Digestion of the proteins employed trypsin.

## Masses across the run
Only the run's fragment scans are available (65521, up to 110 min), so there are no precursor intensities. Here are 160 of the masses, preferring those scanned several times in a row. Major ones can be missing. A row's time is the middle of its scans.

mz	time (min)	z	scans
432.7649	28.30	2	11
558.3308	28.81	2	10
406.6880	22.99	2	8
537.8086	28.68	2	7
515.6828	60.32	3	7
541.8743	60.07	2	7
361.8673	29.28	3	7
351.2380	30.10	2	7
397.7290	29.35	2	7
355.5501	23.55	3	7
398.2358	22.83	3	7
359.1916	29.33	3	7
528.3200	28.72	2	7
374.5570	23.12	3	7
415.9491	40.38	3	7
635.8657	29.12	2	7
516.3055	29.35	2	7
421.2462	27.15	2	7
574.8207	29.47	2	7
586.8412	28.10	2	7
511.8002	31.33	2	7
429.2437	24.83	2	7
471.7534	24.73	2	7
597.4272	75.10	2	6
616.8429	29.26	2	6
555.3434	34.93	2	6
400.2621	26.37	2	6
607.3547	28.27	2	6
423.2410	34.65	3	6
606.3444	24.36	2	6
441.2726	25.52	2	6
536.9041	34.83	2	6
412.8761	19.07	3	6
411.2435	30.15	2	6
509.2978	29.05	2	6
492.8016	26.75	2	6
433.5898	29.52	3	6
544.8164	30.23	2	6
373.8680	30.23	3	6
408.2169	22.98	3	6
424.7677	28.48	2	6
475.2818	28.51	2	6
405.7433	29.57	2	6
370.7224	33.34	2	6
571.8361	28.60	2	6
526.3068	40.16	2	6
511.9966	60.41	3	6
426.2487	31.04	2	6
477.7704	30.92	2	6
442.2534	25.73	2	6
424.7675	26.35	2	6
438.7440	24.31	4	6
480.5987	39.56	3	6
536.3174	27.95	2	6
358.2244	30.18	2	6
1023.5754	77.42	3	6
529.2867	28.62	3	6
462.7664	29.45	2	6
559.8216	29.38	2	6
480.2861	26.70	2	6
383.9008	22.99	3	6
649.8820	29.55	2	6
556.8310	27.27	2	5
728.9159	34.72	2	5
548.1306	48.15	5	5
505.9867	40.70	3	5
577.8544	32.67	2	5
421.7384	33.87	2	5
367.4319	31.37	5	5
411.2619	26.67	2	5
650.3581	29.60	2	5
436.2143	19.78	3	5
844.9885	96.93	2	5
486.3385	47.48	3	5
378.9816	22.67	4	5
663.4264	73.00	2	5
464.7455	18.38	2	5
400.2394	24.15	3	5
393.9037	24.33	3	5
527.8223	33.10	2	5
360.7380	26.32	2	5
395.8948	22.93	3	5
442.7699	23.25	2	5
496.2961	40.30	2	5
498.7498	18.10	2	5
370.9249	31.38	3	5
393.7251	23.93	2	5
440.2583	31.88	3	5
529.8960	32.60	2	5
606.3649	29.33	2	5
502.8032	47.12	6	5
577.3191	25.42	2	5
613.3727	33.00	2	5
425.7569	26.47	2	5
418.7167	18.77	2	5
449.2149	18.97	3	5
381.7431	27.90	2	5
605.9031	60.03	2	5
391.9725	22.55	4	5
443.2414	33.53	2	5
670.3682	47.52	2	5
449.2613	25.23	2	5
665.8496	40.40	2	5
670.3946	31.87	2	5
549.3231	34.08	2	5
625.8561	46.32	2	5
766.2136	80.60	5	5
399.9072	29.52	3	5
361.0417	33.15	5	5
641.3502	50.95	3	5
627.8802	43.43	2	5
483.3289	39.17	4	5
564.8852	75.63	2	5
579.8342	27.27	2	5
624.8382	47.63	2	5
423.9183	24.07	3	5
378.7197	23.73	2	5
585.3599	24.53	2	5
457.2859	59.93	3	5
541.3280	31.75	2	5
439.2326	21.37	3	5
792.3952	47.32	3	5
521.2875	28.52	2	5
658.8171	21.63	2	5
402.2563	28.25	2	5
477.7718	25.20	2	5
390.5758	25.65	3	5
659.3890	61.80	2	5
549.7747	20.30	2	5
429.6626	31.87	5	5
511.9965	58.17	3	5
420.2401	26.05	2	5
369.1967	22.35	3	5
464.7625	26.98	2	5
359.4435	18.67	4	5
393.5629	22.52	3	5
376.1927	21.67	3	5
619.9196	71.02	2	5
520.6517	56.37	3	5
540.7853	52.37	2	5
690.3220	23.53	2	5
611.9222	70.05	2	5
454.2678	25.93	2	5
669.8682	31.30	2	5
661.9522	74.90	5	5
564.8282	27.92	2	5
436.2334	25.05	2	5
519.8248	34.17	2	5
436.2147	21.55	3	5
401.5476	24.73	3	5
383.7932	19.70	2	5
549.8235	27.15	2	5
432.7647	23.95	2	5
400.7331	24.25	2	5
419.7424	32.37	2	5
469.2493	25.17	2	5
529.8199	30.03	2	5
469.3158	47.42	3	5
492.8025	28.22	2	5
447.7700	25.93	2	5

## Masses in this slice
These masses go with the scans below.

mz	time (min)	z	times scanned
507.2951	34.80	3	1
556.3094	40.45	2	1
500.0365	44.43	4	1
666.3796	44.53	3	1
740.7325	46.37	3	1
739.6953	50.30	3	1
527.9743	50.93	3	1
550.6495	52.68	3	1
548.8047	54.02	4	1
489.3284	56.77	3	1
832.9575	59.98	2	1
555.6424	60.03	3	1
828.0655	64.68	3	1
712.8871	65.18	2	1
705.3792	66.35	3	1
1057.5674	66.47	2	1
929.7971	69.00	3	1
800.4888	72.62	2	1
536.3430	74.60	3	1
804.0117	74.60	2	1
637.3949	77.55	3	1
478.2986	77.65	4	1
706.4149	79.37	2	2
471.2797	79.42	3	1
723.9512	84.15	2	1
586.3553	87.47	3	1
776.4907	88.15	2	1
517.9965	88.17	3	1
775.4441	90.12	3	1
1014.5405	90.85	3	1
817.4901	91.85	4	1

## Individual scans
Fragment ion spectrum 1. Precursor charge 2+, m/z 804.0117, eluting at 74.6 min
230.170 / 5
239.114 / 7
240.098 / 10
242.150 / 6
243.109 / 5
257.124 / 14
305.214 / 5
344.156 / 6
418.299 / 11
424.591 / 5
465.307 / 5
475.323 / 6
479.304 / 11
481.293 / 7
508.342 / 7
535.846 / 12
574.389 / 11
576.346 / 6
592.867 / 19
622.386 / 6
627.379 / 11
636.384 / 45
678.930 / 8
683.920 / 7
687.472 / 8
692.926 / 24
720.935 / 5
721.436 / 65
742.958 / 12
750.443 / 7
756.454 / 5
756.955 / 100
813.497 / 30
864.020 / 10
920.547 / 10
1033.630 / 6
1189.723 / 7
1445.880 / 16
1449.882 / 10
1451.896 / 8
Putative peptide: (tmtpro)-IGVLGLNGAGK(tmtpro), fairly high
Peaks accounted for: 305.214 -> whole tag, 418.299 -> b1, 475.323 -> b2, 508.342 -> y2, 574.389 -> b3, 687.472 -> b4, 750.443 -> y5, 920.547 -> y7, 1033.630 -> y8, 1189.723 -> y10

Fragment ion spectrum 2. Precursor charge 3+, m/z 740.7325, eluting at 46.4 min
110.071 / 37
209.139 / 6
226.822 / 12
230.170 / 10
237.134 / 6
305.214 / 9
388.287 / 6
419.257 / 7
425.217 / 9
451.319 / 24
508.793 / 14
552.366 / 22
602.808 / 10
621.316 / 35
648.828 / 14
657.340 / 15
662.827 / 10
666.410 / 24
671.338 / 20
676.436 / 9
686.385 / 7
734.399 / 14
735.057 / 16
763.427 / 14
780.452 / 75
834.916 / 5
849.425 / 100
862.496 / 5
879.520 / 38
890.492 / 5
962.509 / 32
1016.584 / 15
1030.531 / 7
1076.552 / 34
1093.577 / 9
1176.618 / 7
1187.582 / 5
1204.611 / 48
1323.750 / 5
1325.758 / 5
Putative peptide: (tmtpro)-NSDLDINQHVNNTK(tmtpro), high
Peaks accounted for: 110.071 -> imm. H, 209.139 -> internal-HV-CO, 237.134 -> internal-HV, 305.214 -> whole tag, 419.257 -> b1, 451.319 -> y1, 508.793 -> y6(2+), 552.366 -> y2, 621.316 -> b3, 662.827 -> b9-NH3(2+), 666.410 -> y3, 671.338 -> b9(2+), 686.385 -> y9(2+), 734.399 -> b4, 735.057 -> precursor-NH3(3+), 763.427 -> y4-NH3, 780.452 -> y4, 834.916 -> b12(2+), 849.425 -> b5, 862.496 -> y5-NH3, 879.520 -> y5, 962.509 -> b6, 1016.584 -> y6, 1076.552 -> b7, 1176.618 -> a8, 1187.582 -> b8-NH3, 1204.611 -> b8

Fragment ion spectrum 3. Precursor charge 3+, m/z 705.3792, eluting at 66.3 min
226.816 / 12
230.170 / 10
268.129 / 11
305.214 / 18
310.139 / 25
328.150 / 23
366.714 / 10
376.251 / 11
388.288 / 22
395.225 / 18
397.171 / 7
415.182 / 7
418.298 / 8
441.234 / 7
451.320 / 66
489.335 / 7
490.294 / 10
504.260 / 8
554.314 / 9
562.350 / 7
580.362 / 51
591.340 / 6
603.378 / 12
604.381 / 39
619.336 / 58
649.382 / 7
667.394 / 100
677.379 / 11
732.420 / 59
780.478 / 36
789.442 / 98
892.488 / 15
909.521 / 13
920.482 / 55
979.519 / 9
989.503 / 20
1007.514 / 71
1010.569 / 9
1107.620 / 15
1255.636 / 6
Putative peptide: (tmtpro)-ANELGMSPTELSEK(tmtpro), high
Peaks accounted for: 305.214 -> whole tag, 310.139 -> internal-PTE-H2O, 328.150 -> internal-PTE, 376.251 -> b1, 415.182 -> internal-SPTE, 441.234 -> internal-PTEL, 451.320 -> y1, 490.294 -> b2, 554.314 -> y7(2+), 562.350 -> y2-H2O, 580.362 -> y2, 591.340 -> a3, 619.336 -> b3, 649.382 -> y3-H2O, 667.394 -> y3, 732.420 -> b4, 780.478 -> y4, 789.442 -> b5, 892.488 -> y5-NH3, 909.521 -> y5, 920.482 -> b6, 979.519 -> a7, 989.503 -> b7-H2O, 1007.514 -> b7, 1010.569 -> y6, 1107.620 -> y7

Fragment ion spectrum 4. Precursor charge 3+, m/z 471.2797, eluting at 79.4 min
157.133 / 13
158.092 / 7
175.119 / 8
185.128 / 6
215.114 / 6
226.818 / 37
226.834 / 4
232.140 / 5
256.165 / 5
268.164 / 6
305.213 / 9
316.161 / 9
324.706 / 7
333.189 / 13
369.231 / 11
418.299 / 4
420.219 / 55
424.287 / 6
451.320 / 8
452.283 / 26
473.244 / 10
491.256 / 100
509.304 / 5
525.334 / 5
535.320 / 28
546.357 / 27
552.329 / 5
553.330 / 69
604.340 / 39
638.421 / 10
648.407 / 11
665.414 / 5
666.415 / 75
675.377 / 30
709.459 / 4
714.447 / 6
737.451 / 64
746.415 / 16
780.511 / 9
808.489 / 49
Putative peptide: (tmtpro)-FTLAALASTGR, high
Peaks accounted for: 157.133 -> internal-LA-CO, 158.092 -> y1-NH3, 175.119 -> y1, 185.128 -> internal-LA, 215.114 -> y2-NH3, 232.140 -> y2, 256.165 -> internal-LAA, 305.213 -> whole tag, 316.161 -> y3-NH3, 333.189 -> y3, 420.219 -> y4, 424.287 -> a1, 452.283 -> b1, 473.244 -> y5-H2O, 491.256 -> y5, 525.334 -> a2, 535.320 -> b2-H2O, 553.330 -> b2, 604.340 -> y6, 638.421 -> a3, 648.407 -> b3-H2O, 666.415 -> b3, 675.377 -> y7, 709.459 -> a4, 737.451 -> b4, 746.415 -> y8, 808.489 -> b5

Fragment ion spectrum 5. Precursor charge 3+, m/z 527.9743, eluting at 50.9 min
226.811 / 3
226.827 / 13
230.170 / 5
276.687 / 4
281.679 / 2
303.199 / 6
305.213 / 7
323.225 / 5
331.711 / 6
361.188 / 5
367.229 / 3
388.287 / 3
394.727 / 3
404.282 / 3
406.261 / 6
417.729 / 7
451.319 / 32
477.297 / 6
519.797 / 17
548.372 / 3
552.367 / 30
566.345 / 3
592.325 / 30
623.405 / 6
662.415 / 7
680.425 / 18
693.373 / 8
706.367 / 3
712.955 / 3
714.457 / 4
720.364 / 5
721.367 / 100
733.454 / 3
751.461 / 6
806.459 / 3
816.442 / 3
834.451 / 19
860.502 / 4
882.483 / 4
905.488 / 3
Putative peptide: (tmtpro)-VSAADTANPK(tmtpro), medium
Peaks accounted for: 305.213 -> whole tag, 331.711 -> y3(2+), 367.229 -> y4(2+), 404.282 -> b1, 451.319 -> y1, 548.372 -> y2, 662.415 -> y3, 733.454 -> y4

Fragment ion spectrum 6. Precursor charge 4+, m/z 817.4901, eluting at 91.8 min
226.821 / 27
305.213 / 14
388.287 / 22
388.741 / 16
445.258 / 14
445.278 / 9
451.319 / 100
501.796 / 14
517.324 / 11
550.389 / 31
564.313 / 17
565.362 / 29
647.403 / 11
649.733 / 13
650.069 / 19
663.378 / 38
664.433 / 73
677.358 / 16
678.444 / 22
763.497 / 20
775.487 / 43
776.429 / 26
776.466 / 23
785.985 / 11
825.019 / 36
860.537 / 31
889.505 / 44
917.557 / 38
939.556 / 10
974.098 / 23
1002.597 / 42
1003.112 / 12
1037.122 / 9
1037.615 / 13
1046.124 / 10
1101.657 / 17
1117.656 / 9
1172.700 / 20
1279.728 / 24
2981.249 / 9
Putative peptide: (tmtpro)-MQVILLDK(tmtpro)VANLGSLGDQVNVK(tmtpro), high
Peaks accounted for: 305.213 -> whole tag, 451.319 -> y1, 550.389 -> y2, 564.313 -> b2, 647.403 -> y3-NH3, 663.378 -> b3, 664.433 -> y3, 763.497 -> y4, 775.487 -> b8(2+), 776.466 -> b4, 825.019 -> b9(2+), 860.537 -> b10(2+), 917.557 -> b11(2+), 974.098 -> b12(2+), 1002.597 -> b13(2+), 1037.122 -> b14-H2O(2+), 1037.615 -> b14-NH3(2+), 1046.124 -> b14(2+), 1117.656 -> b7

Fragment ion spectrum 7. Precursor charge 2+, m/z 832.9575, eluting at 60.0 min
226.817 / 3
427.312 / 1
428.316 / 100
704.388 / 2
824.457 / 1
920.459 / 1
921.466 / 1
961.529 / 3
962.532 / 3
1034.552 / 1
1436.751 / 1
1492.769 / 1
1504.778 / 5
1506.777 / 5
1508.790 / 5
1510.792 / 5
Putative peptide: (tmtpro)-GLNDSEIVISGTR, low
Peaks accounted for: 704.388 -> b4, 824.457 -> precursor-NH3(2+), 920.459 -> b6, 921.466 -> b6 iso1, 961.529 -> y9

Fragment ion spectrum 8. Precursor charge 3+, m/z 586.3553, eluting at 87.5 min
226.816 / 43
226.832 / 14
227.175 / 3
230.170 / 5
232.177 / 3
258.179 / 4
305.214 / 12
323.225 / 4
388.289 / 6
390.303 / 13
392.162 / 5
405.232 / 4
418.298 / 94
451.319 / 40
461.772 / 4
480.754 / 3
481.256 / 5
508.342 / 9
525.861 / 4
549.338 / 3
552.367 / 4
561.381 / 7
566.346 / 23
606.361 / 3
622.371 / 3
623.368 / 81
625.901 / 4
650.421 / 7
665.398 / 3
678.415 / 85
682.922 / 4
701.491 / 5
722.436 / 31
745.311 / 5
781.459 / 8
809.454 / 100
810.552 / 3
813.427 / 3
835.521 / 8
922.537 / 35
Putative peptide: (tmtpro)-IPYMIIVGDK(tmtpro), high
Peaks accounted for: 227.175 -> internal-II, 305.214 -> whole tag, 390.303 -> a1, 392.162 -> internal-PYM, 418.298 -> b1, 451.319 -> y1, 566.346 -> y2, 623.368 -> y3, 650.421 -> a3, 678.415 -> b3, 722.436 -> y4, 781.459 -> a4, 809.454 -> b4, 835.521 -> y5, 922.537 -> b5

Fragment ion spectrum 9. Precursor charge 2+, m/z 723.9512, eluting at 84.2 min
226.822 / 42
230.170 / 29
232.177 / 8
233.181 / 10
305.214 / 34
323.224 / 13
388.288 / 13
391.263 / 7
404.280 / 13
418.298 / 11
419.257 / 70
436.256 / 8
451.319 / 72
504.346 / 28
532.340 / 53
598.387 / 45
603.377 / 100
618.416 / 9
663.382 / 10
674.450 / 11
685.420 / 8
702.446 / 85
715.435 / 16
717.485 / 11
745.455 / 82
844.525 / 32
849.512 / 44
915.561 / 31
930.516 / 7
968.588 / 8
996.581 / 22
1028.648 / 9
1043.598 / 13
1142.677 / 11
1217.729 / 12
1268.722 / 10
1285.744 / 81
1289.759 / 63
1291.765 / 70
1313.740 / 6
Putative peptide: (tmtpro)-NIAVFFK(tmtpro), high
Peaks accounted for: 305.214 -> whole tag, 391.263 -> a1, 419.257 -> b1, 451.319 -> y1, 504.346 -> a2, 532.340 -> b2, 598.387 -> y2, 603.377 -> b3, 674.450 -> a4, 685.420 -> b4-NH3, 702.446 -> b4, 715.435 -> precursor-NH3(2+), 745.455 -> y3, 844.525 -> y4, 849.512 -> b5, 915.561 -> y5, 968.588 -> a6, 996.581 -> b6, 1028.648 -> y6
Likely interfering peptide: (tmtpro)-VLTVWQQLR, charge 2, m/z 723.94; its peaks: 618.416 -> b3, 717.485 -> b4, 930.516 -> y7, 1043.598 -> y8

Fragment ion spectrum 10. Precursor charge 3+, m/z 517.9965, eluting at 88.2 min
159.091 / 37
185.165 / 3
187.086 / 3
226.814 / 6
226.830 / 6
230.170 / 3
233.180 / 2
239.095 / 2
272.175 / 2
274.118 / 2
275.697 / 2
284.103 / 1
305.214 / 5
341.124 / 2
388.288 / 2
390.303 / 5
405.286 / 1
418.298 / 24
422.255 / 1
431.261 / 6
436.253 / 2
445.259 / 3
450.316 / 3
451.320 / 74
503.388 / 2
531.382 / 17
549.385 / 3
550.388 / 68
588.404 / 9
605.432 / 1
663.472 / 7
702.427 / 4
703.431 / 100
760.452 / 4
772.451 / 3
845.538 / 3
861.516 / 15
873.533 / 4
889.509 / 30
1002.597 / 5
Putative peptide: (tmtpro)-LIGDWLVK(tmtpro), high
Peaks accounted for: 159.091 -> imm. W, 275.697 -> y2(2+), 305.214 -> whole tag, 390.303 -> a1, 418.298 -> b1, 451.320 -> y1, 503.388 -> a2, 531.382 -> b2, 550.388 -> y2, 588.404 -> b3, 663.472 -> y3, 703.431 -> b4, 861.516 -> a5, 889.509 -> b5, 1002.597 -> b6

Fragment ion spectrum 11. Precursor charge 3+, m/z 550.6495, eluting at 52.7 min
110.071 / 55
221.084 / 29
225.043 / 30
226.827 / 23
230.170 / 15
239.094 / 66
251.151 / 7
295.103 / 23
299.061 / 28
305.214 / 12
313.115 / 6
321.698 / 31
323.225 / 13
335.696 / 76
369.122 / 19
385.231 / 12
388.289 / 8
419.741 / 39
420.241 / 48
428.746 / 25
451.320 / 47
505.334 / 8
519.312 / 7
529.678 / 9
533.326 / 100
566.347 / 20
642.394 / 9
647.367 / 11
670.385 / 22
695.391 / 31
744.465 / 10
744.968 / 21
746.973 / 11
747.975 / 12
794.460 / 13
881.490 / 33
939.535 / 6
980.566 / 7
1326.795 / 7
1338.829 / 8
Putative peptide: (tmtpro)-DLHVSVEDK(tmtpro), high
Peaks accounted for: 110.071 -> imm. H, 251.151 -> internal-LH, 305.214 -> whole tag, 335.696 -> b3(2+), 385.231 -> b4(2+), 419.741 -> b5-H2O(2+), 420.241 -> b1, 428.746 -> b5(2+), 451.320 -> y1, 505.334 -> a2, 533.326 -> b2, 566.347 -> y2, 642.394 -> a3, 670.385 -> b3, 695.391 -> y3, 794.460 -> y4, 881.490 -> y5, 980.566 -> y6

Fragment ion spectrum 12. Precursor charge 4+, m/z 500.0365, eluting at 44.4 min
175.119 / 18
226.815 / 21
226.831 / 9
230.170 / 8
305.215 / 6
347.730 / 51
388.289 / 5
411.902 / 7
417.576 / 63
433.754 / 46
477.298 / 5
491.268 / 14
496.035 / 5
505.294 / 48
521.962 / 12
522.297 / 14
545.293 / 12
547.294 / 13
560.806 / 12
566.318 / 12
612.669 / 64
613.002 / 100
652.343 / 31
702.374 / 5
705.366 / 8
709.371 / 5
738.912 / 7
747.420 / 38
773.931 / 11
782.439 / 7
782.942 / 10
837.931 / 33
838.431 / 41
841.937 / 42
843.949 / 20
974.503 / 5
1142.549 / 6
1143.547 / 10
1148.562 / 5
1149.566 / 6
Putative peptide: (tmtpro)-EALELRDGDK(tmtpro)SR, high
Peaks accounted for: 175.119 -> y1, 305.215 -> whole tag, 347.730 -> y3(2+), 417.576 -> y8(3+), 433.754 -> y5(2+), 477.298 -> a2, 491.268 -> y6(2+), 505.294 -> b2, 521.962 -> y11(3+), 522.297 -> y11(3+) iso1, 560.806 -> y7-NH3(2+), 566.318 -> b7(2+), 652.343 -> b9(2+), 747.420 -> b4, 773.931 -> y11-NH3(2+), 782.439 -> y11(2+), 782.942 -> y11(2+) iso1

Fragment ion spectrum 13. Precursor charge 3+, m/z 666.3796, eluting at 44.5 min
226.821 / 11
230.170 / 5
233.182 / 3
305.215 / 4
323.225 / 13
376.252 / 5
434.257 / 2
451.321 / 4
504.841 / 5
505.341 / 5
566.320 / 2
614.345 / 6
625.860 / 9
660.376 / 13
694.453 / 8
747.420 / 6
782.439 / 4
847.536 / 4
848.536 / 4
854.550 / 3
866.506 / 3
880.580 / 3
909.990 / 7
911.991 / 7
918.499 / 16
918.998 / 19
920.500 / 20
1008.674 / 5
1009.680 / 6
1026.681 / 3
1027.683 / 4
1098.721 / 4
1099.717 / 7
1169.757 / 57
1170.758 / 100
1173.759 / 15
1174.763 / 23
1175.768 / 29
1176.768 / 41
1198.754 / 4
The same neutral mass as scan 12, at another charge and at about the same time. Recurring here: that scan's b4, b7(2+) and y11(2+).
Putative peptide: (tmtpro)-EALELRDGDK(tmtpro)SR, fairly high
Peaks accounted for: 305.215 -> whole tag, 434.257 -> b1, 566.320 -> b7(2+), 625.860 -> y8(2+), 660.376 -> precursor-H2O(3+), 694.453 -> y3, 747.420 -> b4, 782.439 -> y11(2+), 866.506 -> y5

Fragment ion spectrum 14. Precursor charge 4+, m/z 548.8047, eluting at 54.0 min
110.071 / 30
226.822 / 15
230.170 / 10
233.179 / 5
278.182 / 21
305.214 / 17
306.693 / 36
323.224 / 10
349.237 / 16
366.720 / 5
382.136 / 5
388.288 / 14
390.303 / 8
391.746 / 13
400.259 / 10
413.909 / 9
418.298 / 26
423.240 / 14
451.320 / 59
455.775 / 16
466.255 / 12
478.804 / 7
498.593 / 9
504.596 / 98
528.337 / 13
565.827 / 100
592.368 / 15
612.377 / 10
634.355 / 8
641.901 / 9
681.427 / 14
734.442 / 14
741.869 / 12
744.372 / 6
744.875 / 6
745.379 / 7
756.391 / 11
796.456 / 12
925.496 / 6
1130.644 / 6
Putative peptide: (tmtpro)-RAAELGLDHEDMVK(tmtpro), fairly high
Peaks accounted for: 110.071 -> imm. H, 305.214 -> whole tag, 366.720 -> b4(2+), 382.136 -> internal-DHE, 423.240 -> b9(3+), 451.320 -> y1, 466.255 -> b10(3+), 504.596 -> b11(3+), 565.827 -> b8(2+), 634.355 -> b9(2+), 681.427 -> y3, 756.391 -> b11(2+), 796.456 -> y4, 925.496 -> y5, 1130.644 -> b8

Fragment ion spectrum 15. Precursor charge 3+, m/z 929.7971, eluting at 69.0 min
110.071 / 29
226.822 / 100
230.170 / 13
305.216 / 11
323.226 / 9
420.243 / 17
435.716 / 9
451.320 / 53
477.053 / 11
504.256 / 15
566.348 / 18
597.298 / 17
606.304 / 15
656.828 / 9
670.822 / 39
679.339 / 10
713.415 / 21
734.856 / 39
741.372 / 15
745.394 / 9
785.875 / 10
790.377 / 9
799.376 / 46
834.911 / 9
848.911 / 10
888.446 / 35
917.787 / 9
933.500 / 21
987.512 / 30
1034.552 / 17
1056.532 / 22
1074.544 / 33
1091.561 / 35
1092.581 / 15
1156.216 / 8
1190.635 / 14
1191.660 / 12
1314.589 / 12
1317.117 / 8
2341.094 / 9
Putative peptide: (tmtpro)-DGYTFVSHQ(deam)QEVGTGYFDK(tmtpro), fairly high; (tmtpro)-DGYTFVSHQQ(deam)EVGTGYFDK(tmtpro), very low
Same sequence; the site is what is uncertain.
Fragments explained for the first candidate: 110.071 -> imm. H, 305.216 -> whole tag, 420.243 -> b1, 451.320 -> y1, 566.348 -> y2, 597.298 -> b8-H2O(2+), 606.304 -> b8(2+), 670.822 -> b9(2+), 713.415 -> y3, 734.856 -> b10(2+), 741.372 -> b4, 790.377 -> b11-H2O(2+), 799.376 -> b11(2+), 848.911 -> b12(2+), 888.446 -> b5, 933.500 -> y5, 987.512 -> b6, 1034.552 -> y6, 1056.532 -> b7-H2O, 1074.544 -> b7, 1091.561 -> y7, 1190.635 -> y8

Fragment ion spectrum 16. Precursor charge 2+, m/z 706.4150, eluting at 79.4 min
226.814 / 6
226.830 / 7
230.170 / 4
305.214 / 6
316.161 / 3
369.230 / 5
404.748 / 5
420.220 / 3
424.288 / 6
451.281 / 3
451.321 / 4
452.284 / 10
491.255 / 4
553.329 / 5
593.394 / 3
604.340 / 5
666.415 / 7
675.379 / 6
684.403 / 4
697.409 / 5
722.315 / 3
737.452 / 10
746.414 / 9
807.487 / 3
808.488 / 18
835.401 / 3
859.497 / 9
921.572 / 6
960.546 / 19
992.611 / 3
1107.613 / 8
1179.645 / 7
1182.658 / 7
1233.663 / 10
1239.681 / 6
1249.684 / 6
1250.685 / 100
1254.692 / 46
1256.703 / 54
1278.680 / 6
Same neutral mass as scan 4, in a different charge state and at about the same time. Recurring here: scan 4's b3, b4, b5, y4, y5, y6, y7 and y8.
Putative peptide: (tmtpro)-FTLAALASTGR, high
Peaks accounted for: 305.214 -> whole tag, 316.161 -> y3-NH3, 420.220 -> y4, 424.288 -> a1, 452.284 -> b1, 491.255 -> y5, 553.329 -> b2, 604.340 -> y6, 666.415 -> b3, 675.379 -> y7, 697.409 -> precursor-H2O(2+), 737.452 -> b4, 746.414 -> y8, 808.488 -> b5, 859.497 -> y9, 921.572 -> b6, 960.546 -> y10, 992.611 -> b7

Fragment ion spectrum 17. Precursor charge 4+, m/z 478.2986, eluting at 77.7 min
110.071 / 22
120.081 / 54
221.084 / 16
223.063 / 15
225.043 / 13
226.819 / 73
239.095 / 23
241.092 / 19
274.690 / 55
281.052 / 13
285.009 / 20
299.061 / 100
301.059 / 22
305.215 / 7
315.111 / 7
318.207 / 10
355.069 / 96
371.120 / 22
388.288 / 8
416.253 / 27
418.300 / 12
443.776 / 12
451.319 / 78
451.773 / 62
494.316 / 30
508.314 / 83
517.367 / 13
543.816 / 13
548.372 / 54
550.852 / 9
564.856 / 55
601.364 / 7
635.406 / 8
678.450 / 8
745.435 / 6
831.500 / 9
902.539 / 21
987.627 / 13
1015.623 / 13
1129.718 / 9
Putative peptide: (tmtpro)-RGLAEAILFSPK(tmtpro), high
Peaks accounted for: 120.081 -> imm. F, 274.690 -> y2(2+), 305.215 -> whole tag, 318.207 -> y3(2+), 416.253 -> b5(2+), 451.319 -> y1, 451.773 -> b6(2+), 508.314 -> b7(2+), 548.372 -> y2, 564.856 -> b8(2+), 635.406 -> y3, 831.500 -> b5, 902.539 -> b6, 987.627 -> a7, 1015.623 -> b7

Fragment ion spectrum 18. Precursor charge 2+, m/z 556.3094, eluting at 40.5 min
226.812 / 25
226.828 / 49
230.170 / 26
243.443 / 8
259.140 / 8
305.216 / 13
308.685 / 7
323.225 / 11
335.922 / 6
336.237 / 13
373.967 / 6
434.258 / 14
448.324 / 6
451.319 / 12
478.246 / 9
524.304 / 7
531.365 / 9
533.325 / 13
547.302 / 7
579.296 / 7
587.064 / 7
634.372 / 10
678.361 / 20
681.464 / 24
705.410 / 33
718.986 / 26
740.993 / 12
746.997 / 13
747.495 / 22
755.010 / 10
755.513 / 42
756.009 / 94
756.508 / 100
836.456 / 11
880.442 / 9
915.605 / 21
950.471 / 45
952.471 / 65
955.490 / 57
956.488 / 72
Putative peptide: (tmtpro)-EVTAMTR, fairly high
Peaks accounted for: 259.140 -> y2-NH3, 305.216 -> whole tag, 434.258 -> b1, 478.246 -> y4, 533.325 -> b2, 547.302 -> precursor-H2O(2+), 579.296 -> y5, 634.372 -> b3, 678.361 -> y6, 705.410 -> b4, 836.456 -> b5

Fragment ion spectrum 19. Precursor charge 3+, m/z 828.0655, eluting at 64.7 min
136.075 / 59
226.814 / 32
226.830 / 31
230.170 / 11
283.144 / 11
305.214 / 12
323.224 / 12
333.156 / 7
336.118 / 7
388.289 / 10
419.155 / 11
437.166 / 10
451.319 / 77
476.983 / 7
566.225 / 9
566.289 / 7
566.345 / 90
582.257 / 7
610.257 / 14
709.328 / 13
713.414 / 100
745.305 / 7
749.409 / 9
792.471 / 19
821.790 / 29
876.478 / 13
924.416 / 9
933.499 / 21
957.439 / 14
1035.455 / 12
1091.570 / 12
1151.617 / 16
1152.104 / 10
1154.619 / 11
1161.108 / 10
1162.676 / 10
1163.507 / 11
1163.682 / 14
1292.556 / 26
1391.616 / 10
Relative to scan 15, this peptide measures about 305.19 Da lighter. The peaks in common include scan 15's y1, y2, y3, y5 and y7. Shifted by that mass, divided by the ion's charge: that scan's b10(2+) to 582.257.
Putative peptide: DGYTFVSHQQEVGTGYFDK(tmtpro), high
Peaks accounted for: 136.075 -> imm. Y, 305.214 -> whole tag, 336.118 -> b3, 419.155 -> b4-H2O, 437.166 -> b4, 451.319 -> y1, 566.225 -> b5-H2O, 566.345 -> y2, 582.257 -> b10(2+), 713.414 -> y3, 876.478 -> y4, 933.499 -> y5, 1035.455 -> b9, 1091.570 -> y7, 1163.507 -> b10, 1292.556 -> b11, 1391.616 -> b12

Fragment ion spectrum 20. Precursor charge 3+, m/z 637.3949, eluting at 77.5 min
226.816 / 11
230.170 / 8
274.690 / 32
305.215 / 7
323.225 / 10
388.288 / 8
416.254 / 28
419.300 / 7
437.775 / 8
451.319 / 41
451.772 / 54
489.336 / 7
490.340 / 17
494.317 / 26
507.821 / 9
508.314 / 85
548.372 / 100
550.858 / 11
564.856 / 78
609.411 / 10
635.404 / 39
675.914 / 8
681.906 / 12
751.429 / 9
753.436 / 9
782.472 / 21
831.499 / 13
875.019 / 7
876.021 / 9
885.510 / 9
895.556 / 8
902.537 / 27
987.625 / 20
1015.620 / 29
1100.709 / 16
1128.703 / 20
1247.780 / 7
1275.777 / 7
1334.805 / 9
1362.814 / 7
The same neutral mass as scan 17, at another charge and at about the same time. Shared peaks include scan 17's b6(2+), b7, b7(2+), b8(2+), y1, y2, y2(2+) and y3.
Putative peptide: (tmtpro)-RGLAEAILFSPK(tmtpro), high
Peaks accounted for: 274.690 -> y2(2+), 305.215 -> whole tag, 416.254 -> b5(2+), 451.319 -> y1, 451.772 -> b6(2+), 490.340 -> a2, 508.314 -> b7(2+), 548.372 -> y2, 564.856 -> b8(2+), 635.404 -> y3, 681.906 -> b10(2+), 782.472 -> y4, 831.499 -> b5, 885.510 -> b6-NH3, 895.556 -> y5, 902.537 -> b6, 987.625 -> a7, 1015.620 -> b7, 1100.709 -> a8, 1128.703 -> b8, 1247.780 -> a9, 1275.777 -> b9, 1334.805 -> a10, 1362.814 -> b10

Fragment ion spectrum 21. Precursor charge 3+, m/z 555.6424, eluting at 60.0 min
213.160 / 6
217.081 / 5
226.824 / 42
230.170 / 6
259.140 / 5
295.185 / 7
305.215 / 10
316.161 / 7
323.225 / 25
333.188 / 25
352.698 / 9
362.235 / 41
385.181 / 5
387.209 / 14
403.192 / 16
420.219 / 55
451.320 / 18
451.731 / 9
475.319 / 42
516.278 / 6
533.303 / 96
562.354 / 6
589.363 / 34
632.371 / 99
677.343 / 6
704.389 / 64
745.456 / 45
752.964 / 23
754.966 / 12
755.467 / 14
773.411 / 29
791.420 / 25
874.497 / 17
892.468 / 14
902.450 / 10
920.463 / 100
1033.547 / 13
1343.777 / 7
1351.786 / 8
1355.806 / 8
Putative peptide: (tmtpro)-GLNDSEIVISGTR, high
Peaks accounted for: 213.160 -> internal-IV, 217.081 -> internal-SE, 259.140 -> y2-NH3, 305.215 -> whole tag, 316.161 -> y3-NH3, 333.188 -> y3, 362.235 -> b1, 403.192 -> y4-NH3, 420.219 -> y4, 475.319 -> b2, 516.278 -> y5-NH3, 533.303 -> y5, 589.363 -> b3, 632.371 -> y6, 704.389 -> b4, 745.456 -> y7, 773.411 -> b5-H2O, 791.420 -> b5, 874.497 -> y8, 892.468 -> a6, 902.450 -> b6-H2O, 920.463 -> b6, 1033.547 -> b7

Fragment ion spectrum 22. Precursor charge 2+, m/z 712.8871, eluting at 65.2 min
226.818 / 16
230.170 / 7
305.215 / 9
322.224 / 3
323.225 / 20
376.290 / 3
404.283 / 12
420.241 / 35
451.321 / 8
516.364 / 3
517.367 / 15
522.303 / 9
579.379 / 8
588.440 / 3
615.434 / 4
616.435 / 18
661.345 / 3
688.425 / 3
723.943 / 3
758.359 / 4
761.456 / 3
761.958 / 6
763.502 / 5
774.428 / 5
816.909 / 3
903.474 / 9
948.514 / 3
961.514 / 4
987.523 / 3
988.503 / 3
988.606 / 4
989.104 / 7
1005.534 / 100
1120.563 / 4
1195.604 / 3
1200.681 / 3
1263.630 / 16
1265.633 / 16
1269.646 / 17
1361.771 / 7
Putative peptide: (tmtpro)-N(deam)GPSLEVTFR, high
Peaks accounted for: 305.215 -> whole tag, 420.241 -> b1, 522.303 -> y4, 661.345 -> b4, 774.428 -> b5, 903.474 -> b6, 948.514 -> y8, 987.523 -> y9-H2O, 988.503 -> y9-NH3, 1005.534 -> y9

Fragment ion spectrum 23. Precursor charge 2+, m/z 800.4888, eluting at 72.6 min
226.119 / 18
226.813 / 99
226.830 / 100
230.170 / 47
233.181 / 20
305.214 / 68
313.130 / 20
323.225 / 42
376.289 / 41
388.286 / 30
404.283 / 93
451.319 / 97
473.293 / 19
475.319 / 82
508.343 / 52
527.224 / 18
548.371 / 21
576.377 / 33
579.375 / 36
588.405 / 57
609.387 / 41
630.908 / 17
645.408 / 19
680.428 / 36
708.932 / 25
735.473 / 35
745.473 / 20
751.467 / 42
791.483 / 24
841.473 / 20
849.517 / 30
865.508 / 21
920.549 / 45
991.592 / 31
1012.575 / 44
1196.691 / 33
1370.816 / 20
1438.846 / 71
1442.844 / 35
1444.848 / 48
Putative peptide: (tmtpro)-VAIFNAATGK(tmtpro), high
Peaks accounted for: 305.214 -> whole tag, 376.289 -> a1, 404.283 -> b1, 451.319 -> y1, 475.319 -> b2, 508.343 -> y2, 588.405 -> b3, 609.387 -> y3, 680.428 -> y4, 735.473 -> b4, 751.467 -> y5, 791.483 -> precursor-H2O(2+), 849.517 -> b5, 865.508 -> y6, 920.549 -> b6, 991.592 -> b7, 1012.575 -> y7, 1196.691 -> y9

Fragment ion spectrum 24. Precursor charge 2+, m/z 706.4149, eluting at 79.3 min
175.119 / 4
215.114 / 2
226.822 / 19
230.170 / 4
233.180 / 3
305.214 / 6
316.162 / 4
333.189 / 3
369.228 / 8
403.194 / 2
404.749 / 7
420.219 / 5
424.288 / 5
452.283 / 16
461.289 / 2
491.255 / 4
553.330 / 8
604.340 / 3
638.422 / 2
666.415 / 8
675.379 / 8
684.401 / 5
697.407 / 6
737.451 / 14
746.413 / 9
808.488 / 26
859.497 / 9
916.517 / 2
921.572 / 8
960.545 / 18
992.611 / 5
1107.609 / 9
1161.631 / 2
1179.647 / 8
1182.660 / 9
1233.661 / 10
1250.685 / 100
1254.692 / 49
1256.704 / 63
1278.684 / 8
Same precursor as scan 16 and at about the same time. Shared peaks include that scan's b7, y4, y5, y6, y7, y8, y9 and y10.
Putative peptide: (tmtpro)-FTLAALASTGR, high
Peaks accounted for: 175.119 -> y1, 215.114 -> y2-NH3, 305.214 -> whole tag, 316.162 -> y3-NH3, 333.189 -> y3, 403.194 -> y4-NH3, 420.219 -> y4, 424.288 -> a1, 452.283 -> b1, 491.255 -> y5, 553.330 -> b2, 604.340 -> y6, 638.422 -> a3, 666.415 -> b3, 675.379 -> y7, 697.407 -> precursor-H2O(2+), 737.451 -> b4, 746.413 -> y8, 808.488 -> b5, 859.497 -> y9, 921.572 -> b6, 960.545 -> y10, 992.611 -> b7

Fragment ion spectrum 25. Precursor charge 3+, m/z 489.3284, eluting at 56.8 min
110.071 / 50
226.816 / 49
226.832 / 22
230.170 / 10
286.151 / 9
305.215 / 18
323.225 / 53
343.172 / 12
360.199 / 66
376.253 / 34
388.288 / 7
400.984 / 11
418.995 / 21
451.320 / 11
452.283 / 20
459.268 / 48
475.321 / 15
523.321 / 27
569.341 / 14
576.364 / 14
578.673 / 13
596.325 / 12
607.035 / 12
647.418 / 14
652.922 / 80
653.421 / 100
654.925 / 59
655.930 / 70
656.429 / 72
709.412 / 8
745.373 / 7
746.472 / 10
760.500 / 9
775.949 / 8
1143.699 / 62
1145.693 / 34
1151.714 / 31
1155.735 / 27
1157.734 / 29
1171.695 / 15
Putative peptide: (tmtpro)-AVTLGLK(tmtpro)R, low
Peaks accounted for: 305.215 -> whole tag, 376.253 -> b1, 475.321 -> b2, 576.364 -> b3, 746.472 -> b5, 760.500 -> y4-NH3

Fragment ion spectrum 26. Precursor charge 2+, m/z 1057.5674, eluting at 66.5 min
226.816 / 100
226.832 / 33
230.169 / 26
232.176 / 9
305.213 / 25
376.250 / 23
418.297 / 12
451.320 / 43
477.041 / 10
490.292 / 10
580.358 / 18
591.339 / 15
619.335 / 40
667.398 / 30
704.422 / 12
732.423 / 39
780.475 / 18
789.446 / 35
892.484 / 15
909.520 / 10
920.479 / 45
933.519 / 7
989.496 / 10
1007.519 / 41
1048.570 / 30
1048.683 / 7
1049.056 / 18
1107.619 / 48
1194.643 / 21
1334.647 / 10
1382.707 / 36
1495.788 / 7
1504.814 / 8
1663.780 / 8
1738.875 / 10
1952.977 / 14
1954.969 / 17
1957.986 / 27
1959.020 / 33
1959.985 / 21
The same neutral mass as scan 3, at another charge and at about the same time. Recurring here: scan 3's b6, b7, y1, y2, y3, y4, y5 and y7.
Putative peptide: (tmtpro)-ANELGMSPTELSEK(tmtpro), high
Peaks accounted for: 305.213 -> whole tag, 376.250 -> b1, 451.320 -> y1, 490.292 -> b2, 580.358 -> y2, 591.339 -> a3, 619.335 -> b3, 667.398 -> y3, 704.422 -> a4, 732.423 -> b4, 780.475 -> y4, 789.446 -> b5, 892.484 -> y5-NH3, 909.520 -> y5, 920.479 -> b6, 989.496 -> b7-H2O, 1007.519 -> b7, 1048.570 -> precursor-H2O(2+), 1049.056 -> precursor-NH3(2+), 1107.619 -> y7, 1194.643 -> y8, 1334.647 -> b10, 1382.707 -> y10, 1495.788 -> y11, 1738.875 -> y13

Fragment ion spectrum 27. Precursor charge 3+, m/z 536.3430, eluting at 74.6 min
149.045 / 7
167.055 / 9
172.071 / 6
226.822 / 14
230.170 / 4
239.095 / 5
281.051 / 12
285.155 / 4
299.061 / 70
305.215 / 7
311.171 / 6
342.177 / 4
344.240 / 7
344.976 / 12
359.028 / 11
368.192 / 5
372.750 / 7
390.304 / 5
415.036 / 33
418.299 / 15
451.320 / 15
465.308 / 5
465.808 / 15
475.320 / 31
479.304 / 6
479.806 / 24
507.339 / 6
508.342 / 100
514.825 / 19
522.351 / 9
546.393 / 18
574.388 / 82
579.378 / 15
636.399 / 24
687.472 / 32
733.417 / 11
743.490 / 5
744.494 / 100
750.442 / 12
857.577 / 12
Same neutral mass as scan 1, in a different charge state and at about the same time. Recurring here: that scan's b1, b2, b3, b4, y2 and y5.
Putative peptide: (tmtpro)-IGVLGLNGAGK(tmtpro), high
Peaks accounted for: 172.071 -> internal-NG, 285.155 -> internal-GLN, 305.215 -> whole tag, 342.177 -> internal-GLNG, 390.304 -> a1, 418.299 -> b1, 451.320 -> y1, 475.320 -> b2, 508.342 -> y2, 546.393 -> a3, 574.388 -> b3, 579.378 -> y3, 636.399 -> y4, 687.472 -> b4, 733.417 -> y5-NH3, 744.494 -> b5, 750.442 -> y5, 857.577 -> b6

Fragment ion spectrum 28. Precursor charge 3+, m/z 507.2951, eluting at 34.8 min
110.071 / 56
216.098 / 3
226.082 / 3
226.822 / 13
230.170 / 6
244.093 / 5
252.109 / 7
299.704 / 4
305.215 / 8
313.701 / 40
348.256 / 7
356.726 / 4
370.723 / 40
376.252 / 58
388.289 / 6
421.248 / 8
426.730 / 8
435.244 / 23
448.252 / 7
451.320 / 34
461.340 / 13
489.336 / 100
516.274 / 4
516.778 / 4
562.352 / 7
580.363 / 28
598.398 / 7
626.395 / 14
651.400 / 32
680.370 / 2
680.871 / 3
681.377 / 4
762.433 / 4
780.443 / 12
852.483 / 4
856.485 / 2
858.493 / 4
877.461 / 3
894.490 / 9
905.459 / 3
Putative peptide: (tmtpro)-AIHNEAEK(tmtpro), high
Peaks accounted for: 110.071 -> imm. H, 216.098 -> internal-NE-CO, 226.082 -> internal-NE-H2O, 244.093 -> internal-NE, 252.109 -> internal-HN, 305.215 -> whole tag, 313.701 -> b3(2+), 348.256 -> a1, 370.723 -> b4(2+), 376.252 -> b1, 426.730 -> b5-NH3(2+), 435.244 -> b5(2+), 451.320 -> y1, 461.340 -> a2, 489.336 -> b2, 516.274 -> y6(2+), 516.778 -> y6(2+) iso1, 562.352 -> y2-H2O, 580.363 -> y2, 598.398 -> a3, 626.395 -> b3, 651.400 -> y3, 762.433 -> y4-H2O, 780.443 -> y4, 877.461 -> y5-NH3, 894.490 -> y5

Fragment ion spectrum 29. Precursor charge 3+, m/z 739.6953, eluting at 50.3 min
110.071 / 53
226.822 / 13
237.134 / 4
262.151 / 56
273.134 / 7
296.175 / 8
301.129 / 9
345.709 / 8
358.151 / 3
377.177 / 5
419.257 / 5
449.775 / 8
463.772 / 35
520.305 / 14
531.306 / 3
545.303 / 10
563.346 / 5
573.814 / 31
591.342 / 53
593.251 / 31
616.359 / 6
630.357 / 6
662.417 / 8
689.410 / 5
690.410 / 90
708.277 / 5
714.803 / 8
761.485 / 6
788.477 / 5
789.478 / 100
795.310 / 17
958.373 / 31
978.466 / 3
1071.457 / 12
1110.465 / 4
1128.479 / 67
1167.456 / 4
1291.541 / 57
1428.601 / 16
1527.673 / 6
Putative peptide: (tmtpro)-NTAVVHYGIYSDSEDSR, high
Peaks accounted for: 110.071 -> imm. H, 237.134 -> internal-VH, 262.151 -> y2, 273.134 -> internal-HY-CO, 301.129 -> internal-HY, 358.151 -> internal-HYG, 377.177 -> y3, 419.257 -> b1, 463.772 -> b6(2+), 520.305 -> b2, 545.303 -> b7(2+), 563.346 -> a3, 573.814 -> b8(2+), 591.342 -> b3, 593.251 -> y5, 630.357 -> b9(2+), 662.417 -> a4, 690.410 -> b4, 708.277 -> y6, 714.803 -> y12(2+), 761.485 -> a5, 789.478 -> b5, 795.310 -> y7, 958.373 -> y8, 978.466 -> b15(2+), 1071.457 -> y9, 1110.465 -> y10-H2O, 1128.479 -> y10, 1291.541 -> y11, 1428.601 -> y12, 1527.673 -> y13

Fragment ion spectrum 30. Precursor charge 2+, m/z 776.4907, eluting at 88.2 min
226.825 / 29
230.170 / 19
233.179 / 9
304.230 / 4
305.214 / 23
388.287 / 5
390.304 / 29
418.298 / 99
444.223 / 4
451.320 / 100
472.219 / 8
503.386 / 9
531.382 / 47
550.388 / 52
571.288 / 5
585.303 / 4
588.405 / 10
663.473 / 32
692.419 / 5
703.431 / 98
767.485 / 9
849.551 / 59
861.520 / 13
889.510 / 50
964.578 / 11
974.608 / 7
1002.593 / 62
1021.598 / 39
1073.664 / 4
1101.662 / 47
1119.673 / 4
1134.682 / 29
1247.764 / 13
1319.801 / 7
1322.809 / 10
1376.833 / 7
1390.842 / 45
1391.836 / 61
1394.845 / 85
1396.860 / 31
The same neutral mass as scan 10, in a different charge state and at about the same time. Shared peaks include scan 10's b2, b3, b4, b5, b6, y1, y2 and y3.
Putative peptide: (tmtpro)-LIGDWLVK(tmtpro), high
Peaks accounted for: 305.214 -> whole tag, 390.304 -> a1, 418.298 -> b1, 451.320 -> y1, 472.219 -> internal-IGDW, 503.386 -> a2, 531.382 -> b2, 550.388 -> y2, 588.405 -> b3, 663.473 -> y3, 703.431 -> b4, 767.485 -> precursor-H2O(2+), 849.551 -> y4, 861.520 -> a5, 889.510 -> b5, 964.578 -> y5, 1002.593 -> b6, 1021.598 -> y6, 1073.664 -> a7, 1101.662 -> b7, 1134.682 -> y7

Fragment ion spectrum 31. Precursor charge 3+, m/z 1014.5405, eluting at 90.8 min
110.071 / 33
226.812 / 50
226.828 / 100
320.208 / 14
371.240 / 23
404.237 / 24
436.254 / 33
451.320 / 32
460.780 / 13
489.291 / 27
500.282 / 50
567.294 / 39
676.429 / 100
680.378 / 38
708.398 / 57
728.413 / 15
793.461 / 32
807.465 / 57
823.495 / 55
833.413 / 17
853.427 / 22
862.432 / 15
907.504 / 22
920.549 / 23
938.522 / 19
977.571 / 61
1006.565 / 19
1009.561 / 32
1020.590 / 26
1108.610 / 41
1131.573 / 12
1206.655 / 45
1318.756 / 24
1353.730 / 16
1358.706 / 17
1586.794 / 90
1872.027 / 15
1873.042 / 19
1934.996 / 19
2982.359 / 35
Putative peptide: (tmtpro)-AFANVIGMPLHPMNLANIAFDEPVR, high
Peaks accounted for: 110.071 -> imm. H, 371.240 -> y3, 500.282 -> y4, 708.398 -> b4, 728.413 -> b11(2+), 807.465 -> b5, 833.413 -> y7, 853.427 -> y15-H2O(2+), 862.432 -> y15(2+), 920.549 -> b6, 977.571 -> b7, 1108.610 -> b8, 1131.573 -> y10, 1318.756 -> b10, 1358.706 -> y12, 1586.794 -> y14
Likely interfering peptide: (tmtpro)-MMILNLADFPGAK(tmtpro), charge 2, m/z 1015.08; its peaks: 451.320 -> y1, 567.294 -> b2, 676.429 -> y4, 680.378 -> b3, 793.461 -> b4, 823.495 -> y5, 907.504 -> b5, 938.522 -> y6, 1009.561 -> y7, 1020.590 -> b6, 1206.655 -> b8

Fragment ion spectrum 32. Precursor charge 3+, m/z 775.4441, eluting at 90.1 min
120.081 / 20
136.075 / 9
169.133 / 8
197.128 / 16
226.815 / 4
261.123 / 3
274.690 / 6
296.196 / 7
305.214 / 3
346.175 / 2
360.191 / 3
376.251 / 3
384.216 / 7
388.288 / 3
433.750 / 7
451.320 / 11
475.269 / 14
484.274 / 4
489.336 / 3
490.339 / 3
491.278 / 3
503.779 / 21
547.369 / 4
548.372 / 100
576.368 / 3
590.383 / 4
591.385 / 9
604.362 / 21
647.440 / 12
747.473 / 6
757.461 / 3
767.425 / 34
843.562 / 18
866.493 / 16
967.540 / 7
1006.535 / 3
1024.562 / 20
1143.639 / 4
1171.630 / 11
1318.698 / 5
Putative peptide: (tmtpro)-EGIYVTGFFYPVVPK(tmtpro), high
Peaks accounted for: 120.081 -> imm. F, 136.075 -> imm. Y, 169.133 -> internal-PV-CO, 197.128 -> internal-PV, 261.123 -> internal-YP, 274.690 -> y2(2+), 296.196 -> internal-PVV, 305.214 -> whole tag, 360.191 -> internal-YPV, 451.320 -> y1, 491.278 -> b2, 548.372 -> y2, 576.368 -> a3, 604.362 -> b3, 647.440 -> y3, 767.425 -> b4, 843.562 -> y5, 866.493 -> b5, 967.540 -> b6, 1024.562 -> b7, 1143.639 -> a8, 1171.630 -> b8, 1318.698 -> b9

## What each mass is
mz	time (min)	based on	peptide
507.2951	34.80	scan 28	(tmtpro)-AIHNEAEK(tmtpro)
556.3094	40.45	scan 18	(tmtpro)-EVTAMTR
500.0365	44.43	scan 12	(tmtpro)-EALELRDGDK(tmtpro)SR
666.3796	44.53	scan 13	(tmtpro)-EALELRDGDK(tmtpro)SR
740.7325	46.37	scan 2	(tmtpro)-NSDLDINQHVNNTK(tmtpro)
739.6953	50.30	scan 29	(tmtpro)-NTAVVHYGIYSDSEDSR
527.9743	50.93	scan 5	(tmtpro)-VSAADTANPK(tmtpro) (uncertain)
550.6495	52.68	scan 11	(tmtpro)-DLHVSVEDK(tmtpro)
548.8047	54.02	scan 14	(tmtpro)-RAAELGLDHEDMVK(tmtpro)
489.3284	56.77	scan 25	(tmtpro)-AVTLGLK(tmtpro)R (uncertain)
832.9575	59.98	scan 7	(tmtpro)-GLNDSEIVISGTR (uncertain)
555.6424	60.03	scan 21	(tmtpro)-GLNDSEIVISGTR
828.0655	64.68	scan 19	DGYTFVSHQQEVGTGYFDK(tmtpro)
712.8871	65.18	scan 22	(tmtpro)-N(deam)GPSLEVTFR
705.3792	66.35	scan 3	(tmtpro)-ANELGMSPTELSEK(tmtpro)
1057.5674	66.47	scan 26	(tmtpro)-ANELGMSPTELSEK(tmtpro)
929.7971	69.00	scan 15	(tmtpro)-DGYTFVSHQ(deam)QEVGTGYFDK(tmtpro) (site uncertain)
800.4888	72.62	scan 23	(tmtpro)-VAIFNAATGK(tmtpro)
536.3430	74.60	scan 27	(tmtpro)-IGVLGLNGAGK(tmtpro)
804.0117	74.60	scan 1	(tmtpro)-IGVLGLNGAGK(tmtpro)
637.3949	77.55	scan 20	(tmtpro)-RGLAEAILFSPK(tmtpro)
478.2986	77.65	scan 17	(tmtpro)-RGLAEAILFSPK(tmtpro)
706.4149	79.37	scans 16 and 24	(tmtpro)-FTLAALASTGR
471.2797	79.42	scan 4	(tmtpro)-FTLAALASTGR
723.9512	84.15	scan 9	(tmtpro)-NIAVFFK(tmtpro)
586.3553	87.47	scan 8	(tmtpro)-IPYMIIVGDK(tmtpro)
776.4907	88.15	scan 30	(tmtpro)-LIGDWLVK(tmtpro)
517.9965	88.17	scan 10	(tmtpro)-LIGDWLVK(tmtpro)
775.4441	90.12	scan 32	(tmtpro)-EGIYVTGFFYPVVPK(tmtpro)
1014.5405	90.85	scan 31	(tmtpro)-AFANVIGMPLHPMNLANIAFDEPVR
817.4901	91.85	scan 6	(tmtpro)-MQVILLDK(tmtpro)VANLGSLGDQVNVK(tmtpro)